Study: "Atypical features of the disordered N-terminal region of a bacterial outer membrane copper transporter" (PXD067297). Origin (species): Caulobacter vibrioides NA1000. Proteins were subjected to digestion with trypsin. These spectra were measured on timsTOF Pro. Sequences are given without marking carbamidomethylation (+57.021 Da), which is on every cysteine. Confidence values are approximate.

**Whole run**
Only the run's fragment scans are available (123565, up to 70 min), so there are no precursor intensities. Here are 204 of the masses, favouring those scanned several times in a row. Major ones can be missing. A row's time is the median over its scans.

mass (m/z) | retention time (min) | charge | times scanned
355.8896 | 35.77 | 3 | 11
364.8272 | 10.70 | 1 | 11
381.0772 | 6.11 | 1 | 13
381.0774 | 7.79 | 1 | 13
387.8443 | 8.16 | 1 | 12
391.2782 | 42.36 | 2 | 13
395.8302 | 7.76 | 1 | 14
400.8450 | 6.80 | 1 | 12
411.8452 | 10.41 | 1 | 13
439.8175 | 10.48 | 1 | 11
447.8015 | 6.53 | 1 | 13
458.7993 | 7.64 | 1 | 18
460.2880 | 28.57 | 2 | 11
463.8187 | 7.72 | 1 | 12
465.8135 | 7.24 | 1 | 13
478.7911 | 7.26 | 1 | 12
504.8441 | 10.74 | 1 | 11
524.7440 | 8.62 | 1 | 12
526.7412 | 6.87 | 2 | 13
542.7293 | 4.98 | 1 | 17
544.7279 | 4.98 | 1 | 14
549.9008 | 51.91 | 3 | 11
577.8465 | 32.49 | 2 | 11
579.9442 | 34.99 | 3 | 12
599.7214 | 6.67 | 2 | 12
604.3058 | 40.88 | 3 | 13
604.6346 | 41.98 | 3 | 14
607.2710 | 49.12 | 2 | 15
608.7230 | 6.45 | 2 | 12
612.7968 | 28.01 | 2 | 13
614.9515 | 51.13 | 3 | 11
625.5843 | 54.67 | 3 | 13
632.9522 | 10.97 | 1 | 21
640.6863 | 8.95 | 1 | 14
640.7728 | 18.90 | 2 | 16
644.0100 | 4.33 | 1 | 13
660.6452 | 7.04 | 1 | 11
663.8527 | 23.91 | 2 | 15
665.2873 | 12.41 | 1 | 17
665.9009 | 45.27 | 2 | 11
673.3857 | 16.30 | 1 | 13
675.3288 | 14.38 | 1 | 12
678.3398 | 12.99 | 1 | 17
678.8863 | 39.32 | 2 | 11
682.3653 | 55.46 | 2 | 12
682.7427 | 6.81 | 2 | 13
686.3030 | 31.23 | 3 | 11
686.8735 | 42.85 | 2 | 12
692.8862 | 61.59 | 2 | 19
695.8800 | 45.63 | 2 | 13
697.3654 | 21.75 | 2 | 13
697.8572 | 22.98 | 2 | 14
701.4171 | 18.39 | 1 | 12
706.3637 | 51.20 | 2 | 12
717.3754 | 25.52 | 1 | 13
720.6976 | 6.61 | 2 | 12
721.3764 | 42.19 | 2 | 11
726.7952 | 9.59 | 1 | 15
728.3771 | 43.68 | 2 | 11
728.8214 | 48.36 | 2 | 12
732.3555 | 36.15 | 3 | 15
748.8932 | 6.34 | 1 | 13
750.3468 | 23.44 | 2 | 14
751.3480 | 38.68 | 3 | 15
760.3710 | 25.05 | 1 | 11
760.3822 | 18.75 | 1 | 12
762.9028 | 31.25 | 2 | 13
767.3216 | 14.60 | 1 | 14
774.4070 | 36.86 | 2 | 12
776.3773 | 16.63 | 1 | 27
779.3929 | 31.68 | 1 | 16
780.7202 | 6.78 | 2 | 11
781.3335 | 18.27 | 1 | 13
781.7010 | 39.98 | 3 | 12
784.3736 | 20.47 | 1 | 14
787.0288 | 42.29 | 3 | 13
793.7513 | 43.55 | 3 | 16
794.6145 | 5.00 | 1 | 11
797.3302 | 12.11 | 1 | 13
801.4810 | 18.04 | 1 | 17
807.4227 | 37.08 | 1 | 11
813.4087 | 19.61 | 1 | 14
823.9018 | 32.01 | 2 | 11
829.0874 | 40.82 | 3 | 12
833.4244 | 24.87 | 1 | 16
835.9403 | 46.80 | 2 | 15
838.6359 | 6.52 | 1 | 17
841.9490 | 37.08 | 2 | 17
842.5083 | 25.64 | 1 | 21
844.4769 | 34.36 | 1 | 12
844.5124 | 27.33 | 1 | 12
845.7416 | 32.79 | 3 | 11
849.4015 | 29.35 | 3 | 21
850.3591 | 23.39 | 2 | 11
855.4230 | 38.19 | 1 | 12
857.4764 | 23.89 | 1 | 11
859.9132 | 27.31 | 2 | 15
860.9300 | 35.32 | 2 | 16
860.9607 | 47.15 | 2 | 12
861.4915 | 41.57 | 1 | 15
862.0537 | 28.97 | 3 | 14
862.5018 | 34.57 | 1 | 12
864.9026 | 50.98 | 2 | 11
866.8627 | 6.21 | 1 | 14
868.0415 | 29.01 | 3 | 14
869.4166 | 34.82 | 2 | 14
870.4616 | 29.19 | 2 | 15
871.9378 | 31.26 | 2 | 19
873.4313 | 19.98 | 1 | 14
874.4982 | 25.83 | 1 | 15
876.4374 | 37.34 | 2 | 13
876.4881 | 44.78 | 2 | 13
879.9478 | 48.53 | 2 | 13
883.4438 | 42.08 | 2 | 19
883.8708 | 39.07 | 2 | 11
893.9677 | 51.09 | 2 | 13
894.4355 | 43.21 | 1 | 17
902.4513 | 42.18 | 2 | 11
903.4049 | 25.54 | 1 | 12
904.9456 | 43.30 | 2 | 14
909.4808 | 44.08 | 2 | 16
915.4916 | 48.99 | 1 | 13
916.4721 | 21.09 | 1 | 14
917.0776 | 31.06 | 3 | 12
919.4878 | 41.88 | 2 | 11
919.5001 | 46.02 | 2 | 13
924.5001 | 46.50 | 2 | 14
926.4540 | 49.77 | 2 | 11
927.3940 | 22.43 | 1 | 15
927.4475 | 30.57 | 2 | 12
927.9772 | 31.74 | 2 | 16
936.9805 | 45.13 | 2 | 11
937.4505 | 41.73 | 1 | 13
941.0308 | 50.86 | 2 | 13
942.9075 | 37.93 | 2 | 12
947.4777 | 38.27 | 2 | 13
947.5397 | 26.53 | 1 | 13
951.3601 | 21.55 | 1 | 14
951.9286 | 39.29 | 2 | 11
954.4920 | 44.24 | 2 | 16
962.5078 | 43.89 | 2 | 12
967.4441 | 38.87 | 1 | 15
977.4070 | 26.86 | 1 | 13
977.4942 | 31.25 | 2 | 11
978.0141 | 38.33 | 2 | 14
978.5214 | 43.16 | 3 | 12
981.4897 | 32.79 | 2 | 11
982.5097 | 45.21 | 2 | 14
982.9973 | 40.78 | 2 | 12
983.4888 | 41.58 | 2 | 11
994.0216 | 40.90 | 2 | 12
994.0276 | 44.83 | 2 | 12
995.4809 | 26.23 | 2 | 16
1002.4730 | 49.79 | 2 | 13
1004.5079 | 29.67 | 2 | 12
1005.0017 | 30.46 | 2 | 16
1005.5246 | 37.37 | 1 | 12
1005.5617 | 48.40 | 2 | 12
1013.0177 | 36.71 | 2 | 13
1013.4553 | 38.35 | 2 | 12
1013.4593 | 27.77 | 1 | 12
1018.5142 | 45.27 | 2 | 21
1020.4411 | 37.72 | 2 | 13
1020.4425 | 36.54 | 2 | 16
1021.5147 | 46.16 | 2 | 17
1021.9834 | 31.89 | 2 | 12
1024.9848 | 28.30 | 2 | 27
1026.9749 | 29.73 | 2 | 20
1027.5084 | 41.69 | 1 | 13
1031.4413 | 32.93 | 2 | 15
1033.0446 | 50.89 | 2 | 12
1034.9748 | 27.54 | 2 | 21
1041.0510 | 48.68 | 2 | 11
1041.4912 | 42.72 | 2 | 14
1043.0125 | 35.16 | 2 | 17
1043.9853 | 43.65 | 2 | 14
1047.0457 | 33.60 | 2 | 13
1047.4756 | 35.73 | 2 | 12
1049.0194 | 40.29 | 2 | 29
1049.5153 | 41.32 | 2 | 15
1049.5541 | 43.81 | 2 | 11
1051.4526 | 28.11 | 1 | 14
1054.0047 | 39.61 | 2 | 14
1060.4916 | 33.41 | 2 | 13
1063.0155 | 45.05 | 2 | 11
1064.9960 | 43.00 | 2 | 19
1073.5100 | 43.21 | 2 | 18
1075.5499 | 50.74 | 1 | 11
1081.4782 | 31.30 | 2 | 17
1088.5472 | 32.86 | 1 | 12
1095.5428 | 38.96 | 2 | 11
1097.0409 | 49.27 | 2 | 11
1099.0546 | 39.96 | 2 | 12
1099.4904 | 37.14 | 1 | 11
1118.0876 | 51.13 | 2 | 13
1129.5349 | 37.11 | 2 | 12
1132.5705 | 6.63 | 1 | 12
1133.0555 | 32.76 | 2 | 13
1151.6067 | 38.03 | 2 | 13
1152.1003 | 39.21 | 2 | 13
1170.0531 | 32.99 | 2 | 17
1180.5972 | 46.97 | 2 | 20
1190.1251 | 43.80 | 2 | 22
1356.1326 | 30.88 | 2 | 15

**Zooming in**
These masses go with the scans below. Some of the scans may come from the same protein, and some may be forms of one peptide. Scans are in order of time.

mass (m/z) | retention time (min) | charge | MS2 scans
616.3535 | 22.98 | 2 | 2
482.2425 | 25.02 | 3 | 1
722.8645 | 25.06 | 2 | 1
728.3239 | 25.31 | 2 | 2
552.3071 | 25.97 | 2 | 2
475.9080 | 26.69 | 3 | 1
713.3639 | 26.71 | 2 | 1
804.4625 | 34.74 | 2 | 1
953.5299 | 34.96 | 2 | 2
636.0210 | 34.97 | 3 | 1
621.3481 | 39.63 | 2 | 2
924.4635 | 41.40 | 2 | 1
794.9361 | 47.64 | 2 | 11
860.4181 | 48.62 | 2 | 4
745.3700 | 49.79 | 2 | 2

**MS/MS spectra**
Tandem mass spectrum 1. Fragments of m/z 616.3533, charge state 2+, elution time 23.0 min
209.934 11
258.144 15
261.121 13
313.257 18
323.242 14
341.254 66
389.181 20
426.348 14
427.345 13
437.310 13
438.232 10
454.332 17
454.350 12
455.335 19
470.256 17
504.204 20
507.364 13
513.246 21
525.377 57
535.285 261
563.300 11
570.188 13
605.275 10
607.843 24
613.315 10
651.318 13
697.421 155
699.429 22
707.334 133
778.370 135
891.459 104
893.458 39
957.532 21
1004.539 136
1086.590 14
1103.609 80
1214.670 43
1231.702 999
Shortlist:
* KVILAGDPYQK: 99%
Source protein: Ferrochelatase (hemH, B8GW40)
Peaks accounted for:
209.934 11 unknown
258.144 15 y2-NH3
261.121 13 int(PY)
313.257 18 a3
323.242 14 b3-H2O
341.254 66 b3
389.181 20 int(PYQ)
426.348 14 unknown
427.345 13 unknown
437.310 13 b4-NH3
438.232 10 y3
454.332 17 b4
454.350 12 unknown
455.335 19 unknown
470.256 17 unknown
504.204 20 int(DPYQ)
507.364 13 b5-H2O
513.246 21 unknown
525.377 57 b5
535.285 261 y4
563.300 11 unknown
570.188 13 unknown
605.275 10 unknown
607.843 24 prec-NH3²⁺
613.315 10 unknown
651.318 13 unknown
697.421 155 b7
699.429 22 unknown
707.334 133 y6
778.370 135 y7
891.459 104 y8
893.458 39 unknown
957.532 21 b9
1004.539 136 y9
1086.590 14 y10-NH3
1103.609 80 y10
1214.670 43 unknown
1231.702 999 prec

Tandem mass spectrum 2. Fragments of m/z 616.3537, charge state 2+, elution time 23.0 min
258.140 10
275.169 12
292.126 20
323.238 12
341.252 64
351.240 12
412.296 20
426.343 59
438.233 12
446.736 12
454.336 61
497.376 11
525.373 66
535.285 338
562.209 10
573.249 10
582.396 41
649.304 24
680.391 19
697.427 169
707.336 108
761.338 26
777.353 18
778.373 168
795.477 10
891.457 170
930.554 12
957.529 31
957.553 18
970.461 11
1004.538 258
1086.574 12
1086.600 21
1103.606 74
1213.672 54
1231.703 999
Same precursor as scan 1 and at about the same time. Recurring here: scan 1's b9, y3, y4, y6, y7, y8, y9 and y10.
Shortlist:
* KVILAGDPYQK: 99%
Source protein: Ferrochelatase (hemH, B8GW40)
Peaks accounted for:
258.140 10 y2-NH3
275.169 12 y2
292.126 20 int(YQ)
323.238 12 b3-H2O
341.252 64 b3
351.240 12 unknown
412.296 20 unknown
426.343 59 a4
438.233 12 y3
446.736 12 unknown
454.336 61 b4
497.376 11 a5
525.373 66 b5
535.285 338 y4
562.209 10 unknown
573.249 10 unknown
582.396 41 b6
649.304 24 unknown
680.391 19 b7-NH3
697.427 169 b7
707.336 108 y6
761.338 26 y7-NH3
777.353 18 unknown
778.373 168 y7
795.477 10 unknown
891.457 170 y8
930.554 12 unknown
957.529 31 b9
957.553 18 unknown
970.461 11 unknown
1004.538 258 y9
1086.574 12 y10-NH3
1086.600 21 unknown
1103.606 74 y10
1213.672 54 unknown
1231.703 999 prec

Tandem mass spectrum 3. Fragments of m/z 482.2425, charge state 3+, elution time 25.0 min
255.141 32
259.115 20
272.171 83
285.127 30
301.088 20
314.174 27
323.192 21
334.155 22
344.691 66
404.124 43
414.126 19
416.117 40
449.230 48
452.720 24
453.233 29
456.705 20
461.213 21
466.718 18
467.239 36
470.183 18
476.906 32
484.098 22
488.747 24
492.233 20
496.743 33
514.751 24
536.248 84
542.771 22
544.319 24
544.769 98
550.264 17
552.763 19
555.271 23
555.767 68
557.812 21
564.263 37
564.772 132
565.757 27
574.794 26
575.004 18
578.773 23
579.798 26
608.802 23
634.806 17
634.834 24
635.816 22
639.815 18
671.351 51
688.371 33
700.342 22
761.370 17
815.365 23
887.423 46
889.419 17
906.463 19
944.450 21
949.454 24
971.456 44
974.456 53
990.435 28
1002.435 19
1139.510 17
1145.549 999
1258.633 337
Shortlist:
* WIGPSTDDEIRR: 99%
Source protein: Ferrochelatase (hemH, B8GW40)
Peaks accounted for:
255.141 32 unknown
259.115 20 unknown
272.171 83 a2
285.127 30 unknown
301.088 20 unknown
314.174 27 unknown
323.192 21 unknown
334.155 22 unknown
344.691 66 y5²⁺
404.124 43 unknown
414.126 19 unknown
416.117 40 unknown
449.230 48 unknown
452.720 24 y7²⁺
453.233 29 unknown
456.705 20 unknown
461.213 21 unknown
466.718 18 unknown
467.239 36 unknown
470.183 18 unknown
476.906 32 unknown
484.098 22 unknown
488.747 24 unknown
492.233 20 unknown
496.743 33 unknown
514.751 24 unknown
536.248 84 y9-NH3²⁺
542.771 22 unknown
544.319 24 unknown
544.769 98 y9²⁺
550.264 17 unknown
552.763 19 unknown
555.271 23 unknown
555.767 68 unknown
557.812 21 unknown
564.263 37 unknown
564.772 132 y10-NH3²⁺
565.757 27 unknown
574.794 26 unknown
575.004 18 unknown
578.773 23 unknown
579.798 26 unknown
608.802 23 unknown
634.806 17 unknown
634.834 24 unknown
635.816 22 b11²⁺
639.815 18 unknown
671.351 51 y5-NH3
688.371 33 y5
700.342 22 unknown
761.370 17 unknown
815.365 23 unknown
887.423 46 y7-NH3
889.419 17 unknown
906.463 19 unknown
944.450 21 unknown
949.454 24 unknown
971.456 44 unknown
974.456 53 y8-NH3
990.435 28 unknown
1002.435 19 unknown
1139.510 17 unknown
1145.549 999 y10
1258.633 337 y11

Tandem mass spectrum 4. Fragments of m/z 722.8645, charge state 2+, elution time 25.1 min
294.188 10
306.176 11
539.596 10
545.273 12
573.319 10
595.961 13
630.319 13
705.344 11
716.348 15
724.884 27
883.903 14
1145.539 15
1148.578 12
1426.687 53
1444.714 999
Shortlist:
* WIGPSTDDEIRR: 60%
Source protein: Ferrochelatase (hemH, B8GW40), if the peptide is right
Peaks accounted for:
294.188 10 unknown
306.176 11 unknown
539.596 10 unknown
545.273 12 unknown
573.319 10 unknown
595.961 13 unknown
630.319 13 unknown
705.344 11 unknown
716.348 15 unknown
724.884 27 unknown
883.903 14 unknown
1145.539 15 y10
1148.578 12 unknown
1426.687 53 unknown
1444.714 999 prec

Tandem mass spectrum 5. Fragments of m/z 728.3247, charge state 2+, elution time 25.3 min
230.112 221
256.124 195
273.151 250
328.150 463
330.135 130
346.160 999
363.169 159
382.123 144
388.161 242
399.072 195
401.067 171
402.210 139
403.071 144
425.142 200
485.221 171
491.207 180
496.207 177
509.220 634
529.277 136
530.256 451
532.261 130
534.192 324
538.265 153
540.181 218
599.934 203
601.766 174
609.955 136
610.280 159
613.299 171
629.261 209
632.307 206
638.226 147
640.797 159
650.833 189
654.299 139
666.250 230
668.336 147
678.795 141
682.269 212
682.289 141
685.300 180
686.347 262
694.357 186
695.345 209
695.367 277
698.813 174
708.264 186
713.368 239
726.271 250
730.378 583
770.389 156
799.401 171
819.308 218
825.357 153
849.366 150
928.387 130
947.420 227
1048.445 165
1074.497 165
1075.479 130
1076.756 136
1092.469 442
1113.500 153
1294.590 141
Shortlist:
* GSGVQTTVGCYPTE: 75%
Source protein: Ferrochelatase (hemH, B8GW40), if the peptide is right
Peaks accounted for:
230.112 221 unknown
256.124 195 unknown
273.151 250 unknown
328.150 463 y3-H2O
330.135 130 unknown
346.160 999 y3
363.169 159 unknown
382.123 144 unknown
388.161 242 unknown
399.072 195 unknown
401.067 171 unknown
402.210 139 unknown
403.071 144 unknown
425.142 200 unknown
485.221 171 unknown
491.207 180 y4-H2O
496.207 177 unknown
509.220 634 y4
529.277 136 unknown
530.256 451 b6
532.261 130 unknown
534.192 324 unknown
538.265 153 unknown
540.181 218 unknown
599.934 203 unknown
601.766 174 unknown
609.955 136 unknown
610.280 159 unknown
613.299 171 b7-H2O
629.261 209 unknown
632.307 206 unknown
638.226 147 unknown
640.797 159 unknown
650.833 189 unknown
654.299 139 unknown
666.250 230 unknown
668.336 147 unknown
678.795 141 unknown
682.269 212 unknown
682.289 141 unknown
685.300 180 unknown
686.347 262 unknown
694.357 186 unknown
695.345 209 unknown
695.367 277 unknown
698.813 174 unknown
708.264 186 y6-H2O
713.368 239 unknown
726.271 250 y6
730.378 583 b8
770.389 156 unknown
799.401 171 unknown
819.308 218 unknown
825.357 153 y7
849.366 150 unknown
928.387 130 unknown
947.420 227 b10
1048.445 165 unknown
1074.497 165 unknown
1075.479 130 unknown
1076.756 136 unknown
1092.469 442 b11-H2O
1113.500 153 unknown
1294.590 141 unknown

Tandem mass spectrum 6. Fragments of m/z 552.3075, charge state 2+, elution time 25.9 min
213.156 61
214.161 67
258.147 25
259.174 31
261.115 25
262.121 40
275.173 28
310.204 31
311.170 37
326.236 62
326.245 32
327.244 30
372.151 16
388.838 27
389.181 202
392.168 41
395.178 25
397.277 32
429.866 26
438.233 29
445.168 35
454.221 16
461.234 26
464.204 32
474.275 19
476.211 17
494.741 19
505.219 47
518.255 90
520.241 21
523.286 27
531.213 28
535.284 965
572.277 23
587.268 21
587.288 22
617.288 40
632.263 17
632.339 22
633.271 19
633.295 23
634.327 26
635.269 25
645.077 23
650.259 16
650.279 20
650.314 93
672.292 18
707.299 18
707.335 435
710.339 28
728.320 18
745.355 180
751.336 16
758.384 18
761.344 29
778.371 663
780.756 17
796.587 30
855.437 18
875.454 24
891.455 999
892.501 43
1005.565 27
Compared with scan 1, the neutral mass is about 128.09 Da lighter. Shared peaks include that scan's y3, y4, y6, y7 and y8. Moved by the same mass: that scan's b3 to 213.156 (b2 here), b4 to 326.245 (b3 here), b5 to 397.277 (b4 here).
Shortlist:
* VILAGDPYQK: 99%
Source protein: Ferrochelatase (hemH, B8GW40)
Peaks accounted for:
213.156 61 b2
214.161 67 unknown
258.147 25 y2-NH3
259.174 31 unknown
261.115 25 unknown
262.121 40 unknown
275.173 28 y2
310.204 31 unknown
311.170 37 unknown
326.236 62 unknown
326.245 32 b3
327.244 30 unknown
372.151 16 unknown
388.838 27 unknown
389.181 202 int(PYQ)
392.168 41 unknown
395.178 25 unknown
397.277 32 b4
429.866 26 unknown
438.233 29 y3
445.168 35 unknown
454.221 16 unknown
461.234 26 unknown
464.204 32 unknown
474.275 19 unknown
476.211 17 unknown
494.741 19 unknown
505.219 47 unknown
518.255 90 y4-NH3
520.241 21 unknown
523.286 27 unknown
531.213 28 unknown
535.284 965 y4
572.277 23 unknown
587.268 21 unknown
587.288 22 unknown
617.288 40 unknown
632.263 17 unknown
632.339 22 unknown
633.271 19 unknown
633.295 23 y5-NH3
634.327 26 unknown
635.269 25 unknown
645.077 23 unknown
650.259 16 unknown
650.279 20 unknown
650.314 93 y5
672.292 18 unknown
707.299 18 unknown
707.335 435 y6
710.339 28 unknown
728.320 18 unknown
745.355 180 unknown
751.336 16 unknown
758.384 18 unknown
761.344 29 y7-NH3
778.371 663 y7
780.756 17 unknown
796.587 30 unknown
855.437 18 unknown
875.454 24 unknown
891.455 999 y8
892.501 43 unknown
1005.565 27 unknown

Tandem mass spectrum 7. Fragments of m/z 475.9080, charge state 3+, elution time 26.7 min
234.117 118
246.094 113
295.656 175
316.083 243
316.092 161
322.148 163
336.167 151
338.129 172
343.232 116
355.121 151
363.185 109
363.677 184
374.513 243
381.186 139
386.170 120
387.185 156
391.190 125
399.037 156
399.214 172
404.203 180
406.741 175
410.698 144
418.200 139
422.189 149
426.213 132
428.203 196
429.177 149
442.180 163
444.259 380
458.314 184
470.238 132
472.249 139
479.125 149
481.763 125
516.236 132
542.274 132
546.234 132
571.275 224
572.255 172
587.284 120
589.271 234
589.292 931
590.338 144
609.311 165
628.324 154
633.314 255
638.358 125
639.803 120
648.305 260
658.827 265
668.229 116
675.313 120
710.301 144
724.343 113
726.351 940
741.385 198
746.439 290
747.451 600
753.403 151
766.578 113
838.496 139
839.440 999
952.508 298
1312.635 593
Shortlist:
* LDNMILHPTESR: 99%
Source protein: Phosphotransferase family protein (CCNA_00301, A0A0H3C4Z9)
Peaks accounted for:
234.117 118 unknown
246.094 113 unknown
295.656 175 unknown
316.083 243 unknown
316.092 161 unknown
322.148 163 unknown
336.167 151 int(HPT)
338.129 172 unknown
343.232 116 unknown
355.121 151 unknown
363.185 109 unknown
363.677 184 y6²⁺
374.513 243 unknown
381.186 139 unknown
386.170 120 unknown
387.185 156 unknown
391.190 125 y3
399.037 156 unknown
399.214 172 unknown
404.203 180 unknown
406.741 175 unknown
410.698 144 b7-NH3²⁺
418.200 139 unknown
422.189 149 unknown
426.213 132 unknown
428.203 196 unknown
429.177 149 unknown
442.180 163 unknown
444.259 380 unknown
458.314 184 unknown
470.238 132 prec-NH3³⁺
472.249 139 unknown
479.125 149 unknown
481.763 125 unknown
516.236 132 unknown
542.274 132 unknown
546.234 132 unknown
571.275 224 y5-H2O
572.255 172 unknown
587.284 120 b5
589.271 234 unknown
589.292 931 y5
590.338 144 unknown
609.311 165 unknown
628.324 154 unknown
633.314 255 unknown
638.358 125 unknown
639.803 120 unknown
648.305 260 y11-NH3²⁺
658.827 265 unknown
668.229 116 unknown
675.313 120 unknown
710.301 144 unknown
724.343 113 unknown
726.351 940 y6
741.385 198 unknown
746.439 290 unknown
747.451 600 unknown
753.403 151 unknown
766.578 113 unknown
838.496 139 unknown
839.440 999 y7
952.508 298 y8
1312.635 593 y11

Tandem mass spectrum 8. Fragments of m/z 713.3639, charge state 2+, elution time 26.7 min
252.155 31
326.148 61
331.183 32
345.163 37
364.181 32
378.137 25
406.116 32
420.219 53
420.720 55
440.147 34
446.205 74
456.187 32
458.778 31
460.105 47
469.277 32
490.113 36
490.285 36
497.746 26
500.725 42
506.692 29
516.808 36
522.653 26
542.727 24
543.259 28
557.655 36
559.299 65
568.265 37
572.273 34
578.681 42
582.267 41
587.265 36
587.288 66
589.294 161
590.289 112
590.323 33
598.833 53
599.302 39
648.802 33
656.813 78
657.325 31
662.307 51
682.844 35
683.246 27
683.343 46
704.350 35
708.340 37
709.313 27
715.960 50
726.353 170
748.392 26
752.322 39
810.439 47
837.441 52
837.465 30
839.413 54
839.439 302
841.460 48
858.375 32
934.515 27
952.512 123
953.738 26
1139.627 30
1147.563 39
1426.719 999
The same neutral mass as scan 7, at another charge and at about the same time. Shared peaks include that scan's b5, y5, y6, y7 and y8.
Shortlist:
* LDNMILHPTESR: 99%
Source protein: Phosphotransferase family protein (CCNA_00301, A0A0H3C4Z9)
Peaks accounted for:
252.155 31 unknown
326.148 61 unknown
331.183 32 unknown
345.163 37 unknown
364.181 32 unknown
378.137 25 unknown
406.116 32 unknown
420.219 53 y7²⁺
420.720 55 y7²⁺ isotope
440.147 34 unknown
446.205 74 unknown
456.187 32 b4-H2O
458.778 31 unknown
460.105 47 unknown
469.277 32 unknown
490.113 36 unknown
490.285 36 unknown
497.746 26 unknown
500.725 42 unknown
506.692 29 unknown
516.808 36 unknown
522.653 26 unknown
542.727 24 unknown
543.259 28 unknown
557.655 36 unknown
559.299 65 unknown
568.265 37 unknown
572.273 34 y5-NH3
578.681 42 unknown
582.267 41 unknown
587.265 36 unknown
587.288 66 b5
589.294 161 y5
590.289 112 unknown
590.323 33 unknown
598.833 53 unknown
599.302 39 y10²⁺
648.802 33 unknown
656.813 78 y11²⁺
657.325 31 unknown
662.307 51 unknown
682.844 35 unknown
683.246 27 unknown
683.343 46 b6-NH3
704.350 35 prec-H2O²⁺
708.340 37 y6-H2O
709.313 27 y6-NH3
715.960 50 unknown
726.353 170 y6
748.392 26 unknown
752.322 39 unknown
810.439 47 unknown
837.441 52 b7
837.465 30 unknown
839.413 54 unknown
839.439 302 y7
841.460 48 unknown
858.375 32 unknown
934.515 27 y8-H2O
952.512 123 y8
953.738 26 unknown
1139.627 30 unknown
1147.563 39 b10-NH3
1426.719 999 unknown

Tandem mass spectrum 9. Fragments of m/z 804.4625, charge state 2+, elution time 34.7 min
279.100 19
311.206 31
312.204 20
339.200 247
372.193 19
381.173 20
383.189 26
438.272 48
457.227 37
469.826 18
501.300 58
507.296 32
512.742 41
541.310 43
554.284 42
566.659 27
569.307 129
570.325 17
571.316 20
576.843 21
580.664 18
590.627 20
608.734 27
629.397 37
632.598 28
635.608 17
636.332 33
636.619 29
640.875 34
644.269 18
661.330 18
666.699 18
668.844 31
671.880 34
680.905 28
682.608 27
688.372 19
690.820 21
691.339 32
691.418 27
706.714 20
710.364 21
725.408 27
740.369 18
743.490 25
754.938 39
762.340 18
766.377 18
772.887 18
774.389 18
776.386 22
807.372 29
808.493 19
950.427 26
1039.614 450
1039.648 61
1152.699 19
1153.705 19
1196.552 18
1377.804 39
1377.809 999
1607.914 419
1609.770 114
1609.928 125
Shortlist:
* VMPQIPAELKPAVSK: 99%
Source protein: Conserved membrane spanning protein (CCNA_02067, A0A0H3C841)
Peaks accounted for:
279.100 19 unknown
311.206 31 unknown
312.204 20 unknown
339.200 247 int(PQI)
372.193 19 unknown
381.173 20 unknown
383.189 26 unknown
438.272 48 unknown
457.227 37 unknown
469.826 18 unknown
501.300 58 y5
507.296 32 unknown
512.742 41 unknown
541.310 43 unknown
554.284 42 unknown
566.659 27 unknown
569.307 129 b5
570.325 17 unknown
571.316 20 unknown
576.843 21 y11²⁺
580.664 18 unknown
590.627 20 unknown
608.734 27 unknown
629.397 37 y6
632.598 28 unknown
635.608 17 unknown
636.332 33 int(PQIPAE)
636.619 29 unknown
640.875 34 y12²⁺
644.269 18 unknown
661.330 18 unknown
666.699 18 unknown
668.844 31 unknown
671.880 34 unknown
680.905 28 y13-NH3²⁺
682.608 27 unknown
688.372 19 unknown
690.820 21 unknown
691.339 32 unknown
691.418 27 unknown
706.714 20 unknown
710.364 21 unknown
725.408 27 unknown
740.369 18 unknown
743.490 25 unknown
754.938 39 y14²⁺
762.340 18 unknown
766.377 18 unknown
772.887 18 unknown
774.389 18 unknown
776.386 22 unknown
807.372 29 unknown
808.493 19 unknown
950.427 26 unknown
1039.614 450 y10
1039.648 61 unknown
1152.699 19 y11
1153.705 19 y11 isotope
1196.552 18 unknown
1377.804 39 unknown
1377.809 999 y13
1607.914 419 prec
1609.770 114 unknown
1609.928 125 unknown

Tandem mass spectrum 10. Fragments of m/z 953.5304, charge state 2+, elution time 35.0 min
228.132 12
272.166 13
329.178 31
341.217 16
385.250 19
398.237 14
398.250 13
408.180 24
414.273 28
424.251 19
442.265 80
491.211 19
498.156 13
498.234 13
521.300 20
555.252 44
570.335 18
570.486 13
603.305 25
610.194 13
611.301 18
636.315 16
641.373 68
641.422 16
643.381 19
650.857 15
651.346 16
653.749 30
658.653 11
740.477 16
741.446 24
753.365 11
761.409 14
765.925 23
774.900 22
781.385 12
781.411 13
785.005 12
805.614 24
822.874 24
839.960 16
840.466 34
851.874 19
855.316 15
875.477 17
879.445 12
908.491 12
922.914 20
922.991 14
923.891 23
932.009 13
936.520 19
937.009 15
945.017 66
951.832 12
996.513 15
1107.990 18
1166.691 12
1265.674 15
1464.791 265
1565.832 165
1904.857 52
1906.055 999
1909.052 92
Shortlist:
* GVAITPQGGNTGLVAGQIPR: 90%
Source protein: FAD/FMN-containing dehydrogenase (CCNA_03500, A0A0H3CD86)
Peaks accounted for:
228.132 12 b3
272.166 13 y2
329.178 31 unknown
341.217 16 b4
385.250 19 y3
398.237 14 unknown
398.250 13 unknown
408.180 24 unknown
414.273 28 unknown
424.251 19 b5-H2O
442.265 80 b5
491.211 19 unknown
498.156 13 unknown
498.234 13 unknown
521.300 20 b6-H2O
555.252 44 int(PQGGNT)
570.335 18 y5
570.486 13 unknown
603.305 25 unknown
610.194 13 unknown
611.301 18 unknown
636.315 16 unknown
641.373 68 y6
641.422 16 unknown
643.381 19 unknown
650.857 15 unknown
651.346 16 unknown
653.749 30 unknown
658.653 11 unknown
740.477 16 unknown
741.446 24 unknown
753.365 11 unknown
761.409 14 unknown
765.925 23 unknown
774.900 22 y16-NH3²⁺
781.385 12 unknown
781.411 13 b9
785.005 12 unknown
805.614 24 unknown
822.874 24 unknown
839.960 16 y17²⁺
840.466 34 unknown
851.874 19 unknown
855.316 15 unknown
875.477 17 y18²⁺
879.445 12 unknown
908.491 12 unknown
922.914 20 unknown
922.991 14 unknown
923.891 23 unknown
932.009 13 unknown
936.520 19 unknown
937.009 15 unknown
945.017 66 prec-NH3²⁺
951.832 12 unknown
996.513 15 b11
1107.990 18 unknown
1166.691 12 unknown
1265.674 15 b14
1464.791 265 y15
1565.832 165 y16
1904.857 52 unknown
1906.055 999 unknown
1909.052 92 unknown

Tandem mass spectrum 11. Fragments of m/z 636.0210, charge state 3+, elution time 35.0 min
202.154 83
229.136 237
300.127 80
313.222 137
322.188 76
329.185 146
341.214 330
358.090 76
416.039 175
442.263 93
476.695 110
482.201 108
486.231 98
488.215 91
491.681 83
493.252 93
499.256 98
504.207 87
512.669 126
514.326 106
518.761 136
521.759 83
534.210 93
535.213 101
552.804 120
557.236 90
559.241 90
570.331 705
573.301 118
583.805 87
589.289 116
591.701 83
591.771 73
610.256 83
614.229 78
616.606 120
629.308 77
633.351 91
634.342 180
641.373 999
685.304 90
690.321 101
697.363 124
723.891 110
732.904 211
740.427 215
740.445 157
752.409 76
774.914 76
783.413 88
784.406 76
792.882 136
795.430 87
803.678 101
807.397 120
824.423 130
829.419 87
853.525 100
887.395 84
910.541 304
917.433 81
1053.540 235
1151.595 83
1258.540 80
The same neutral mass as scan 10, at another charge and at about the same time. The peaks in common include that scan's b4, b5, y5 and y6.
Shortlist:
* GVAITPQGGNTGLVAGQIPR: 90%
Source protein: FAD/FMN-containing dehydrogenase (CCNA_03500, A0A0H3CD86)
Peaks accounted for:
202.154 83 unknown
229.136 237 unknown
300.127 80 unknown
313.222 137 a4
322.188 76 unknown
329.185 146 unknown
341.214 330 b4
358.090 76 unknown
416.039 175 unknown
442.263 93 b5
476.695 110 unknown
482.201 108 unknown
486.231 98 unknown
488.215 91 unknown
491.681 83 unknown
493.252 93 unknown
499.256 98 unknown
504.207 87 unknown
512.669 126 unknown
514.326 106 unknown
518.761 136 unknown
521.759 83 unknown
534.210 93 unknown
535.213 101 unknown
552.804 120 unknown
557.236 90 unknown
559.241 90 unknown
570.331 705 y5
573.301 118 unknown
583.805 87 unknown
589.289 116 unknown
591.701 83 unknown
591.771 73 unknown
610.256 83 unknown
614.229 78 unknown
616.606 120 unknown
629.308 77 unknown
633.351 91 unknown
634.342 180 unknown
641.373 999 y6
685.304 90 unknown
690.321 101 unknown
697.363 124 unknown
723.891 110 y15-H2O²⁺
732.904 211 y15²⁺
740.427 215 unknown
740.445 157 y7
752.409 76 unknown
774.914 76 y16-NH3²⁺
783.413 88 y16²⁺
784.406 76 unknown
792.882 136 unknown
795.430 87 unknown
803.678 101 unknown
807.397 120 unknown
824.423 130 unknown
829.419 87 unknown
853.525 100 y8
887.395 84 unknown
910.541 304 y9
917.433 81 unknown
1053.540 235 b12
1151.595 83 unknown
1258.540 80 unknown

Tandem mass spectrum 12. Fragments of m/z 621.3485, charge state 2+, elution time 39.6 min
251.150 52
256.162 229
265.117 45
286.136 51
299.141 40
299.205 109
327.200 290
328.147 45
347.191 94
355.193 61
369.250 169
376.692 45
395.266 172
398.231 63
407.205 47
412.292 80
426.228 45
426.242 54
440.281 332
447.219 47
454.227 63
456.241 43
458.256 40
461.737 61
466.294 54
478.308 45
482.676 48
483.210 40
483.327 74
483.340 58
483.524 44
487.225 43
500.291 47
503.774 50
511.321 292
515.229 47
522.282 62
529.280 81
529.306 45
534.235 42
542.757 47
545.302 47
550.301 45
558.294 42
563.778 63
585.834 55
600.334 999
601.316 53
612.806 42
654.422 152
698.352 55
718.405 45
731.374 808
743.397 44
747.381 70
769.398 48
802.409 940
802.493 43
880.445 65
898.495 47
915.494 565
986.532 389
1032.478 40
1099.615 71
Shortlist:
* AALALAMPGVEAK: 99%
Source protein: Ferrochelatase (hemH, B8GW40)
Peaks accounted for:
251.150 52 unknown
256.162 229 b3
265.117 45 unknown
286.136 51 int(GVE)
299.141 40 unknown
299.205 109 a4
327.200 290 b4
328.147 45 unknown
347.191 94 y3
355.193 61 unknown
369.250 169 int(ALAL)
376.692 45 unknown
395.266 172 unknown
398.231 63 unknown
407.205 47 unknown
412.292 80 a5
426.228 45 unknown
426.242 54 unknown
440.281 332 b5
447.219 47 unknown
454.227 63 int(PGVEA)
456.241 43 unknown
458.256 40 y9²⁺
461.737 61 unknown
466.294 54 unknown
478.308 45 unknown
482.676 48 unknown
483.210 40 unknown
483.327 74 a6
483.340 58 unknown
483.524 44 unknown
487.225 43 unknown
500.291 47 unknown
503.774 50 unknown
511.321 292 b6
515.229 47 unknown
522.282 62 unknown
529.280 81 unknown
529.306 45 unknown
534.235 42 unknown
542.757 47 unknown
545.302 47 unknown
550.301 45 unknown
558.294 42 unknown
563.778 63 unknown
585.834 55 y12²⁺
600.334 999 y6
601.316 53 unknown
612.806 42 unknown
654.422 152 unknown
698.352 55 unknown
718.405 45 unknown
731.374 808 y7
743.397 44 unknown
747.381 70 unknown
769.398 48 unknown
802.409 940 y8
802.493 43 unknown
880.445 65 unknown
898.495 47 unknown
915.494 565 y9
986.532 389 y10
1032.478 40 unknown
1099.615 71 y11

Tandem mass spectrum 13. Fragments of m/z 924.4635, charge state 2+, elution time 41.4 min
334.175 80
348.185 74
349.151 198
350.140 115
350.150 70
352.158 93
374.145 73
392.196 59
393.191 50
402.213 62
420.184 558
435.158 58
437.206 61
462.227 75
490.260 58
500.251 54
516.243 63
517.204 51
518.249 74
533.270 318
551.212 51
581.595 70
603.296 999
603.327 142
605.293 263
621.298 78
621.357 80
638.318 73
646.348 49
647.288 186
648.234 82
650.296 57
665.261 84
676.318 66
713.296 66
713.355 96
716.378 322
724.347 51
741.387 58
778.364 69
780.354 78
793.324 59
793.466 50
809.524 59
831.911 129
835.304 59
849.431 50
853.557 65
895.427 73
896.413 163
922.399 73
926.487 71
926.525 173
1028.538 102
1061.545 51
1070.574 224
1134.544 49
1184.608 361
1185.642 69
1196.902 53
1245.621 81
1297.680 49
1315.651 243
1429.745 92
Shortlist:
* ANYAIMGGGSPLLPETEK: 99%
Source protein: Ferrochelatase (hemH, B8GW40)
Peaks accounted for:
334.175 80 unknown
348.185 74 unknown
349.151 198 b3
350.140 115 unknown
350.150 70 unknown
352.158 93 unknown
374.145 73 unknown
392.196 59 unknown
393.191 50 unknown
402.213 62 unknown
420.184 558 b4
435.158 58 unknown
437.206 61 unknown
462.227 75 unknown
490.260 58 unknown
500.251 54 unknown
516.243 63 b5-NH3
517.204 51 unknown
518.249 74 unknown
533.270 318 b5
551.212 51 unknown
581.595 70 unknown
603.296 999 y5
603.327 142 unknown
605.293 263 unknown
621.298 78 unknown
621.357 80 unknown
638.318 73 unknown
646.348 49 unknown
647.288 186 b6-NH3
648.234 82 unknown
650.296 57 unknown
665.261 84 unknown
676.318 66 unknown
713.296 66 unknown
713.355 96 unknown
716.378 322 y6
724.347 51 unknown
741.387 58 y15-H2O²⁺
778.364 69 b8
780.354 78 unknown
793.324 59 unknown
793.466 50 unknown
809.524 59 unknown
831.911 129 y16²⁺
835.304 59 unknown
849.431 50 unknown
853.557 65 unknown
895.427 73 unknown
896.413 163 unknown
922.399 73 b10
926.487 71 unknown
926.525 173 y8
1028.538 102 unknown
1061.545 51 unknown
1070.574 224 y10
1134.544 49 unknown
1184.608 361 y12
1185.642 69 unknown
1196.902 53 unknown
1245.621 81 b13
1297.680 49 unknown
1315.651 243 y13
1429.745 92 unknown

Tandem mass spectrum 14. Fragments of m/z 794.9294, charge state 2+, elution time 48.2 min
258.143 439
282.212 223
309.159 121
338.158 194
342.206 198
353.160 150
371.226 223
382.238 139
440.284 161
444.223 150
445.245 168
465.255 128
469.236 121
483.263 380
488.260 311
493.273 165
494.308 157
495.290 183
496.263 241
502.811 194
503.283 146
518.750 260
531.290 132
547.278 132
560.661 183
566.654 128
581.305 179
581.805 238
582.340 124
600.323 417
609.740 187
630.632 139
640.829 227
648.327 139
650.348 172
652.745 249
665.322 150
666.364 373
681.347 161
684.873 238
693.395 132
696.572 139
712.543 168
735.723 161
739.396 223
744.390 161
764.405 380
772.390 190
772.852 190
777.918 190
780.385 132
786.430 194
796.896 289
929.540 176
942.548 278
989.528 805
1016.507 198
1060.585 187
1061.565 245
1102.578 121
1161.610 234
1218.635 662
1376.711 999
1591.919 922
Shortlist:
* VSALGTAPEFIDGLAK: 90%
Source protein: Ferrochelatase (hemH, B8GW40)
Peaks accounted for:
258.143 439 b3
282.212 223 unknown
309.159 121 unknown
338.158 194 unknown
342.206 198 unknown
353.160 150 unknown
371.226 223 b4
382.238 139 unknown
440.284 161 unknown
444.223 150 unknown
445.245 168 unknown
465.255 128 unknown
469.236 121 unknown
483.263 380 unknown
488.260 311 unknown
493.273 165 unknown
494.308 157 unknown
495.290 183 unknown
496.263 241 unknown
502.811 194 unknown
503.283 146 y5
518.750 260 unknown
531.290 132 unknown
547.278 132 unknown
560.661 183 unknown
566.654 128 unknown
581.305 179 y11²⁺
581.805 238 y11²⁺ isotope
582.340 124 unknown
600.323 417 b7
609.740 187 unknown
630.632 139 unknown
640.829 227 unknown
648.327 139 unknown
650.348 172 unknown
652.745 249 unknown
665.322 150 unknown
666.364 373 y13²⁺
681.347 161 unknown
684.873 238 unknown
693.395 132 unknown
696.572 139 unknown
712.543 168 unknown
735.723 161 unknown
739.396 223 unknown
744.390 161 unknown
764.405 380 unknown
772.390 190 unknown
772.852 190 unknown
777.918 190 unknown
780.385 132 unknown
786.430 194 prec-NH3²⁺
796.896 289 unknown
929.540 176 unknown
942.548 278 unknown
989.528 805 y9
1016.507 198 unknown
1060.585 187 y10
1061.565 245 unknown
1102.578 121 unknown
1161.610 234 y11
1218.635 662 y12
1376.711 999 unknown
1591.919 922 unknown

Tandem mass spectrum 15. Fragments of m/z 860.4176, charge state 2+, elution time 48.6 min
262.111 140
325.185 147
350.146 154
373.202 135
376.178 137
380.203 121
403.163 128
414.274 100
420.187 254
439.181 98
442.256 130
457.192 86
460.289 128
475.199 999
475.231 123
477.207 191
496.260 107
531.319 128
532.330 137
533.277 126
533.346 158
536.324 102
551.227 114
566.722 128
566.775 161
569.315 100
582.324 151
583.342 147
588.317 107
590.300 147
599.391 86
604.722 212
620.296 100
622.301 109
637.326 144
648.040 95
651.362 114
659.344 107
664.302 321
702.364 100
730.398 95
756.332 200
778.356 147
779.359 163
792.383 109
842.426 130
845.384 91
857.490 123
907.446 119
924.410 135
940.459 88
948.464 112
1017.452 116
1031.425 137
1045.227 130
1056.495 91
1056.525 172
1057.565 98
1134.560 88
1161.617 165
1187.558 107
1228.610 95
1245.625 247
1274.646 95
Relative to scan 13, the neutral mass is about 128.09 Da lighter. The peaks in common include that scan's b4, b5, b8 and b13. Moved by the same mass: scan 13's y5 to 475.199 (y4 here), y12 to 1056.525 (y11 here), y13 to 1187.558 (y12 here).
Shortlist:
* ANYAIMGGGSPLLPETE: 80%
Source protein: Ferrochelatase (hemH, B8GW40), if the peptide is right
Peaks accounted for:
262.111 140 unknown
325.185 147 unknown
350.146 154 unknown
373.202 135 unknown
376.178 137 unknown
380.203 121 unknown
403.163 128 b4-NH3
414.274 100 unknown
420.187 254 b4
439.181 98 unknown
442.256 130 unknown
457.192 86 y4-H2O
460.289 128 unknown
475.199 999 y4
475.231 123 unknown
477.207 191 unknown
496.260 107 unknown
531.319 128 unknown
532.330 137 unknown
533.277 126 b5
533.346 158 unknown
536.324 102 unknown
551.227 114 unknown
566.722 128 unknown
566.775 161 unknown
569.315 100 unknown
582.324 151 unknown
583.342 147 unknown
588.317 107 unknown
590.300 147 unknown
599.391 86 unknown
604.722 212 unknown
620.296 100 unknown
622.301 109 unknown
637.326 144 unknown
648.040 95 unknown
651.362 114 unknown
659.344 107 unknown
664.302 321 b6
702.364 100 unknown
730.398 95 unknown
756.332 200 unknown
778.356 147 b8
779.359 163 unknown
792.383 109 unknown
842.426 130 unknown
845.384 91 unknown
857.490 123 unknown
907.446 119 unknown
924.410 135 unknown
940.459 88 unknown
948.464 112 unknown
1017.452 116 unknown
1031.425 137 unknown
1045.227 130 unknown
1056.495 91 unknown
1056.525 172 y11
1057.565 98 unknown
1134.560 88 unknown
1161.617 165 unknown
1187.558 107 y12
1228.610 95 b13-NH3
1245.625 247 b13
1274.646 95 unknown

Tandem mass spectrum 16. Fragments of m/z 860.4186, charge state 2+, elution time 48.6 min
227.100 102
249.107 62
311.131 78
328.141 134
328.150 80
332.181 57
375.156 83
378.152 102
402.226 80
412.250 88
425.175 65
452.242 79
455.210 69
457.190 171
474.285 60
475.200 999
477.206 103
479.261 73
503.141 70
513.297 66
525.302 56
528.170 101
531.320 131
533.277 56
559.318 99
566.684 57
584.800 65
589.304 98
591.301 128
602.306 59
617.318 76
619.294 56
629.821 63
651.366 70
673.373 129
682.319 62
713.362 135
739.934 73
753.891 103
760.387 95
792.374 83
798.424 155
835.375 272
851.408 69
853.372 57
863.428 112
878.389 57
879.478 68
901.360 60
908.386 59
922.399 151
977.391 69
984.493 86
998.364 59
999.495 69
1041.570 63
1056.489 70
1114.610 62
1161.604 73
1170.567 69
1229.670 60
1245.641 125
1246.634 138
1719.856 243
Against scan 13, the neutral mass is about 128.09 Da lighter. Recurring here: scan 13's b5, b10 and b13. Shifted by that mass: scan 13's y5 to 475.200 (y4 here), y8 to 798.424 (y7 here).
Shortlist:
* ANYAIMGGGSPLLPETE: 90%
Source protein: Ferrochelatase (hemH, B8GW40)
Peaks accounted for:
227.100 102 unknown
249.107 62 y2
311.131 78 unknown
328.141 134 unknown
328.150 80 int(PET)
332.181 57 unknown
375.156 83 unknown
378.152 102 y3
402.226 80 unknown
412.250 88 unknown
425.175 65 unknown
452.242 79 unknown
455.210 69 unknown
457.190 171 y4-H2O
474.285 60 unknown
475.200 999 y4
477.206 103 unknown
479.261 73 unknown
503.141 70 unknown
513.297 66 unknown
525.302 56 unknown
528.170 101 unknown
531.320 131 unknown
533.277 56 b5
559.318 99 unknown
566.684 57 unknown
584.800 65 unknown
589.304 98 unknown
591.301 128 unknown
602.306 59 unknown
617.318 76 unknown
619.294 56 unknown
629.821 63 unknown
651.366 70 int(PLLPET)
673.373 129 unknown
682.319 62 unknown
713.362 135 unknown
739.934 73 unknown
753.891 103 unknown
760.387 95 unknown
792.374 83 unknown
798.424 155 y7
835.375 272 b9
851.408 69 prec-H2O²⁺
853.372 57 unknown
863.428 112 unknown
878.389 57 unknown
879.478 68 unknown
901.360 60 unknown
908.386 59 unknown
922.399 151 b10
977.391 69 unknown
984.493 86 unknown
998.364 59 unknown
999.495 69 y10
1041.570 63 unknown
1056.489 70 unknown
1114.610 62 unknown
1161.604 73 unknown
1170.567 69 unknown
1229.670 60 unknown
1245.641 125 b13
1246.634 138 b13 isotope
1719.856 243 unknown

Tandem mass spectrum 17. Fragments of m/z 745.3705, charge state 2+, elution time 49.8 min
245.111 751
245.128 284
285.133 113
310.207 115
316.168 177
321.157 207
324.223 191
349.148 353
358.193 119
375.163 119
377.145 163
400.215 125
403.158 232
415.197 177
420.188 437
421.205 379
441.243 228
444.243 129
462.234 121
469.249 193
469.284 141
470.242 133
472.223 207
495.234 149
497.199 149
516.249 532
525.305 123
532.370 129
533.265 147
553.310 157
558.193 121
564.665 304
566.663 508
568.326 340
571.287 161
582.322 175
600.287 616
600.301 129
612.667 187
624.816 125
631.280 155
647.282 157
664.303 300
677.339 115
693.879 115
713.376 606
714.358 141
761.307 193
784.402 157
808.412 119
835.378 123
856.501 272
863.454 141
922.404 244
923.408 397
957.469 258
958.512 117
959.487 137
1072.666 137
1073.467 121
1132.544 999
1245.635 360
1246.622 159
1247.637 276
Relative to scan 16, the neutral mass is about 230.10 Da lighter. The peaks in common include that scan's b5, b9, b10 and b13. Moved by the same mass: scan 16's y4 to 245.111 (y2 here), y7 to 568.326 (y5 here).
Shortlist:
* ANYAIMGGGSPLLPE: 99%
Source protein: Ferrochelatase (hemH, B8GW40)
Peaks accounted for:
245.111 751 y2
245.128 284 unknown
285.133 113 unknown
310.207 115 unknown
316.168 177 int(AIM)
321.157 207 a3
324.223 191 unknown
349.148 353 b3
358.193 119 y3
375.163 119 unknown
377.145 163 unknown
400.215 125 unknown
403.158 232 b4-NH3
415.197 177 unknown
420.188 437 b4
421.205 379 unknown
441.243 228 unknown
444.243 129 unknown
462.234 121 int(NYAI)
469.249 193 unknown
469.284 141 unknown
470.242 133 unknown
472.223 207 unknown
495.234 149 unknown
497.199 149 unknown
516.249 532 b5-NH3
525.305 123 unknown
532.370 129 unknown
533.265 147 b5
553.310 157 unknown
558.193 121 unknown
564.665 304 unknown
566.663 508 unknown
568.326 340 y5
571.287 161 unknown
582.322 175 unknown
600.287 616 unknown
600.301 129 unknown
612.667 187 unknown
624.816 125 unknown
631.280 155 unknown
647.282 157 b6-NH3
664.303 300 b6
677.339 115 unknown
693.879 115 unknown
713.376 606 unknown
714.358 141 unknown
761.307 193 unknown
784.402 157 unknown
808.412 119 y9-H2O
835.378 123 b9
856.501 272 unknown
863.454 141 unknown
922.404 244 b10
923.408 397 unknown
957.469 258 y10
958.512 117 unknown
959.487 137 unknown
1072.666 137 unknown
1073.467 121 unknown
1132.544 999 b12
1245.635 360 b13
1246.622 159 unknown
1247.637 276 unknown

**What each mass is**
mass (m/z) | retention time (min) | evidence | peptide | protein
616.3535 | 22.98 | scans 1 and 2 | KVILAGDPYQK | hemH
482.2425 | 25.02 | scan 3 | WIGPSTDDEIRR | hemH
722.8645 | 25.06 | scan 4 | WIGPSTDDEIRR (uncertain) | hemH, if the peptide is right
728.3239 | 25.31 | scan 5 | GSGVQTTVGCYPTE (uncertain) | hemH, if the peptide is right
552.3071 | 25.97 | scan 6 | VILAGDPYQK | hemH
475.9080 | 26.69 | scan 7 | LDNMILHPTESR | Phosphotransferase family protein (A0A0H3C4Z9)
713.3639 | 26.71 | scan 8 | LDNMILHPTESR | Phosphotransferase family protein (A0A0H3C4Z9)
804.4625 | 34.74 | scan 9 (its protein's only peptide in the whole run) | VMPQIPAELKPAVSK | Conserved membrane spanning protein (A0A0H3C841) (rests on one peptide)
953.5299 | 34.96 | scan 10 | GVAITPQGGNTGLVAGQIPR | FAD/FMN-containing dehydrogenase (A0A0H3CD86)
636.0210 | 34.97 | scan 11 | GVAITPQGGNTGLVAGQIPR | FAD/FMN-containing dehydrogenase (A0A0H3CD86)
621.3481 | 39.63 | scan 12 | AALALAMPGVEAK | hemH
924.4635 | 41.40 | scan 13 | ANYAIMGGGSPLLPETEK | hemH
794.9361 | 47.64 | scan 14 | VSALGTAPEFIDGLAK | hemH
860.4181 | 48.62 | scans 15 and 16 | ANYAIMGGGSPLLPETE | hemH
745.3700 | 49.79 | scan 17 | ANYAIMGGGSPLLPE | hemH

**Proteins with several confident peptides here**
- Scans 1, 2, 3, 6, 12, 13, 14, 16 and 17: 8 peptides of Ferrochelatase (hemH, B8GW40). These scans cover residues 59-76, 83-95, 198-208, 240-251 and 296-311 of its 347 residues. Scans 4, 5 and 15 may belong here too.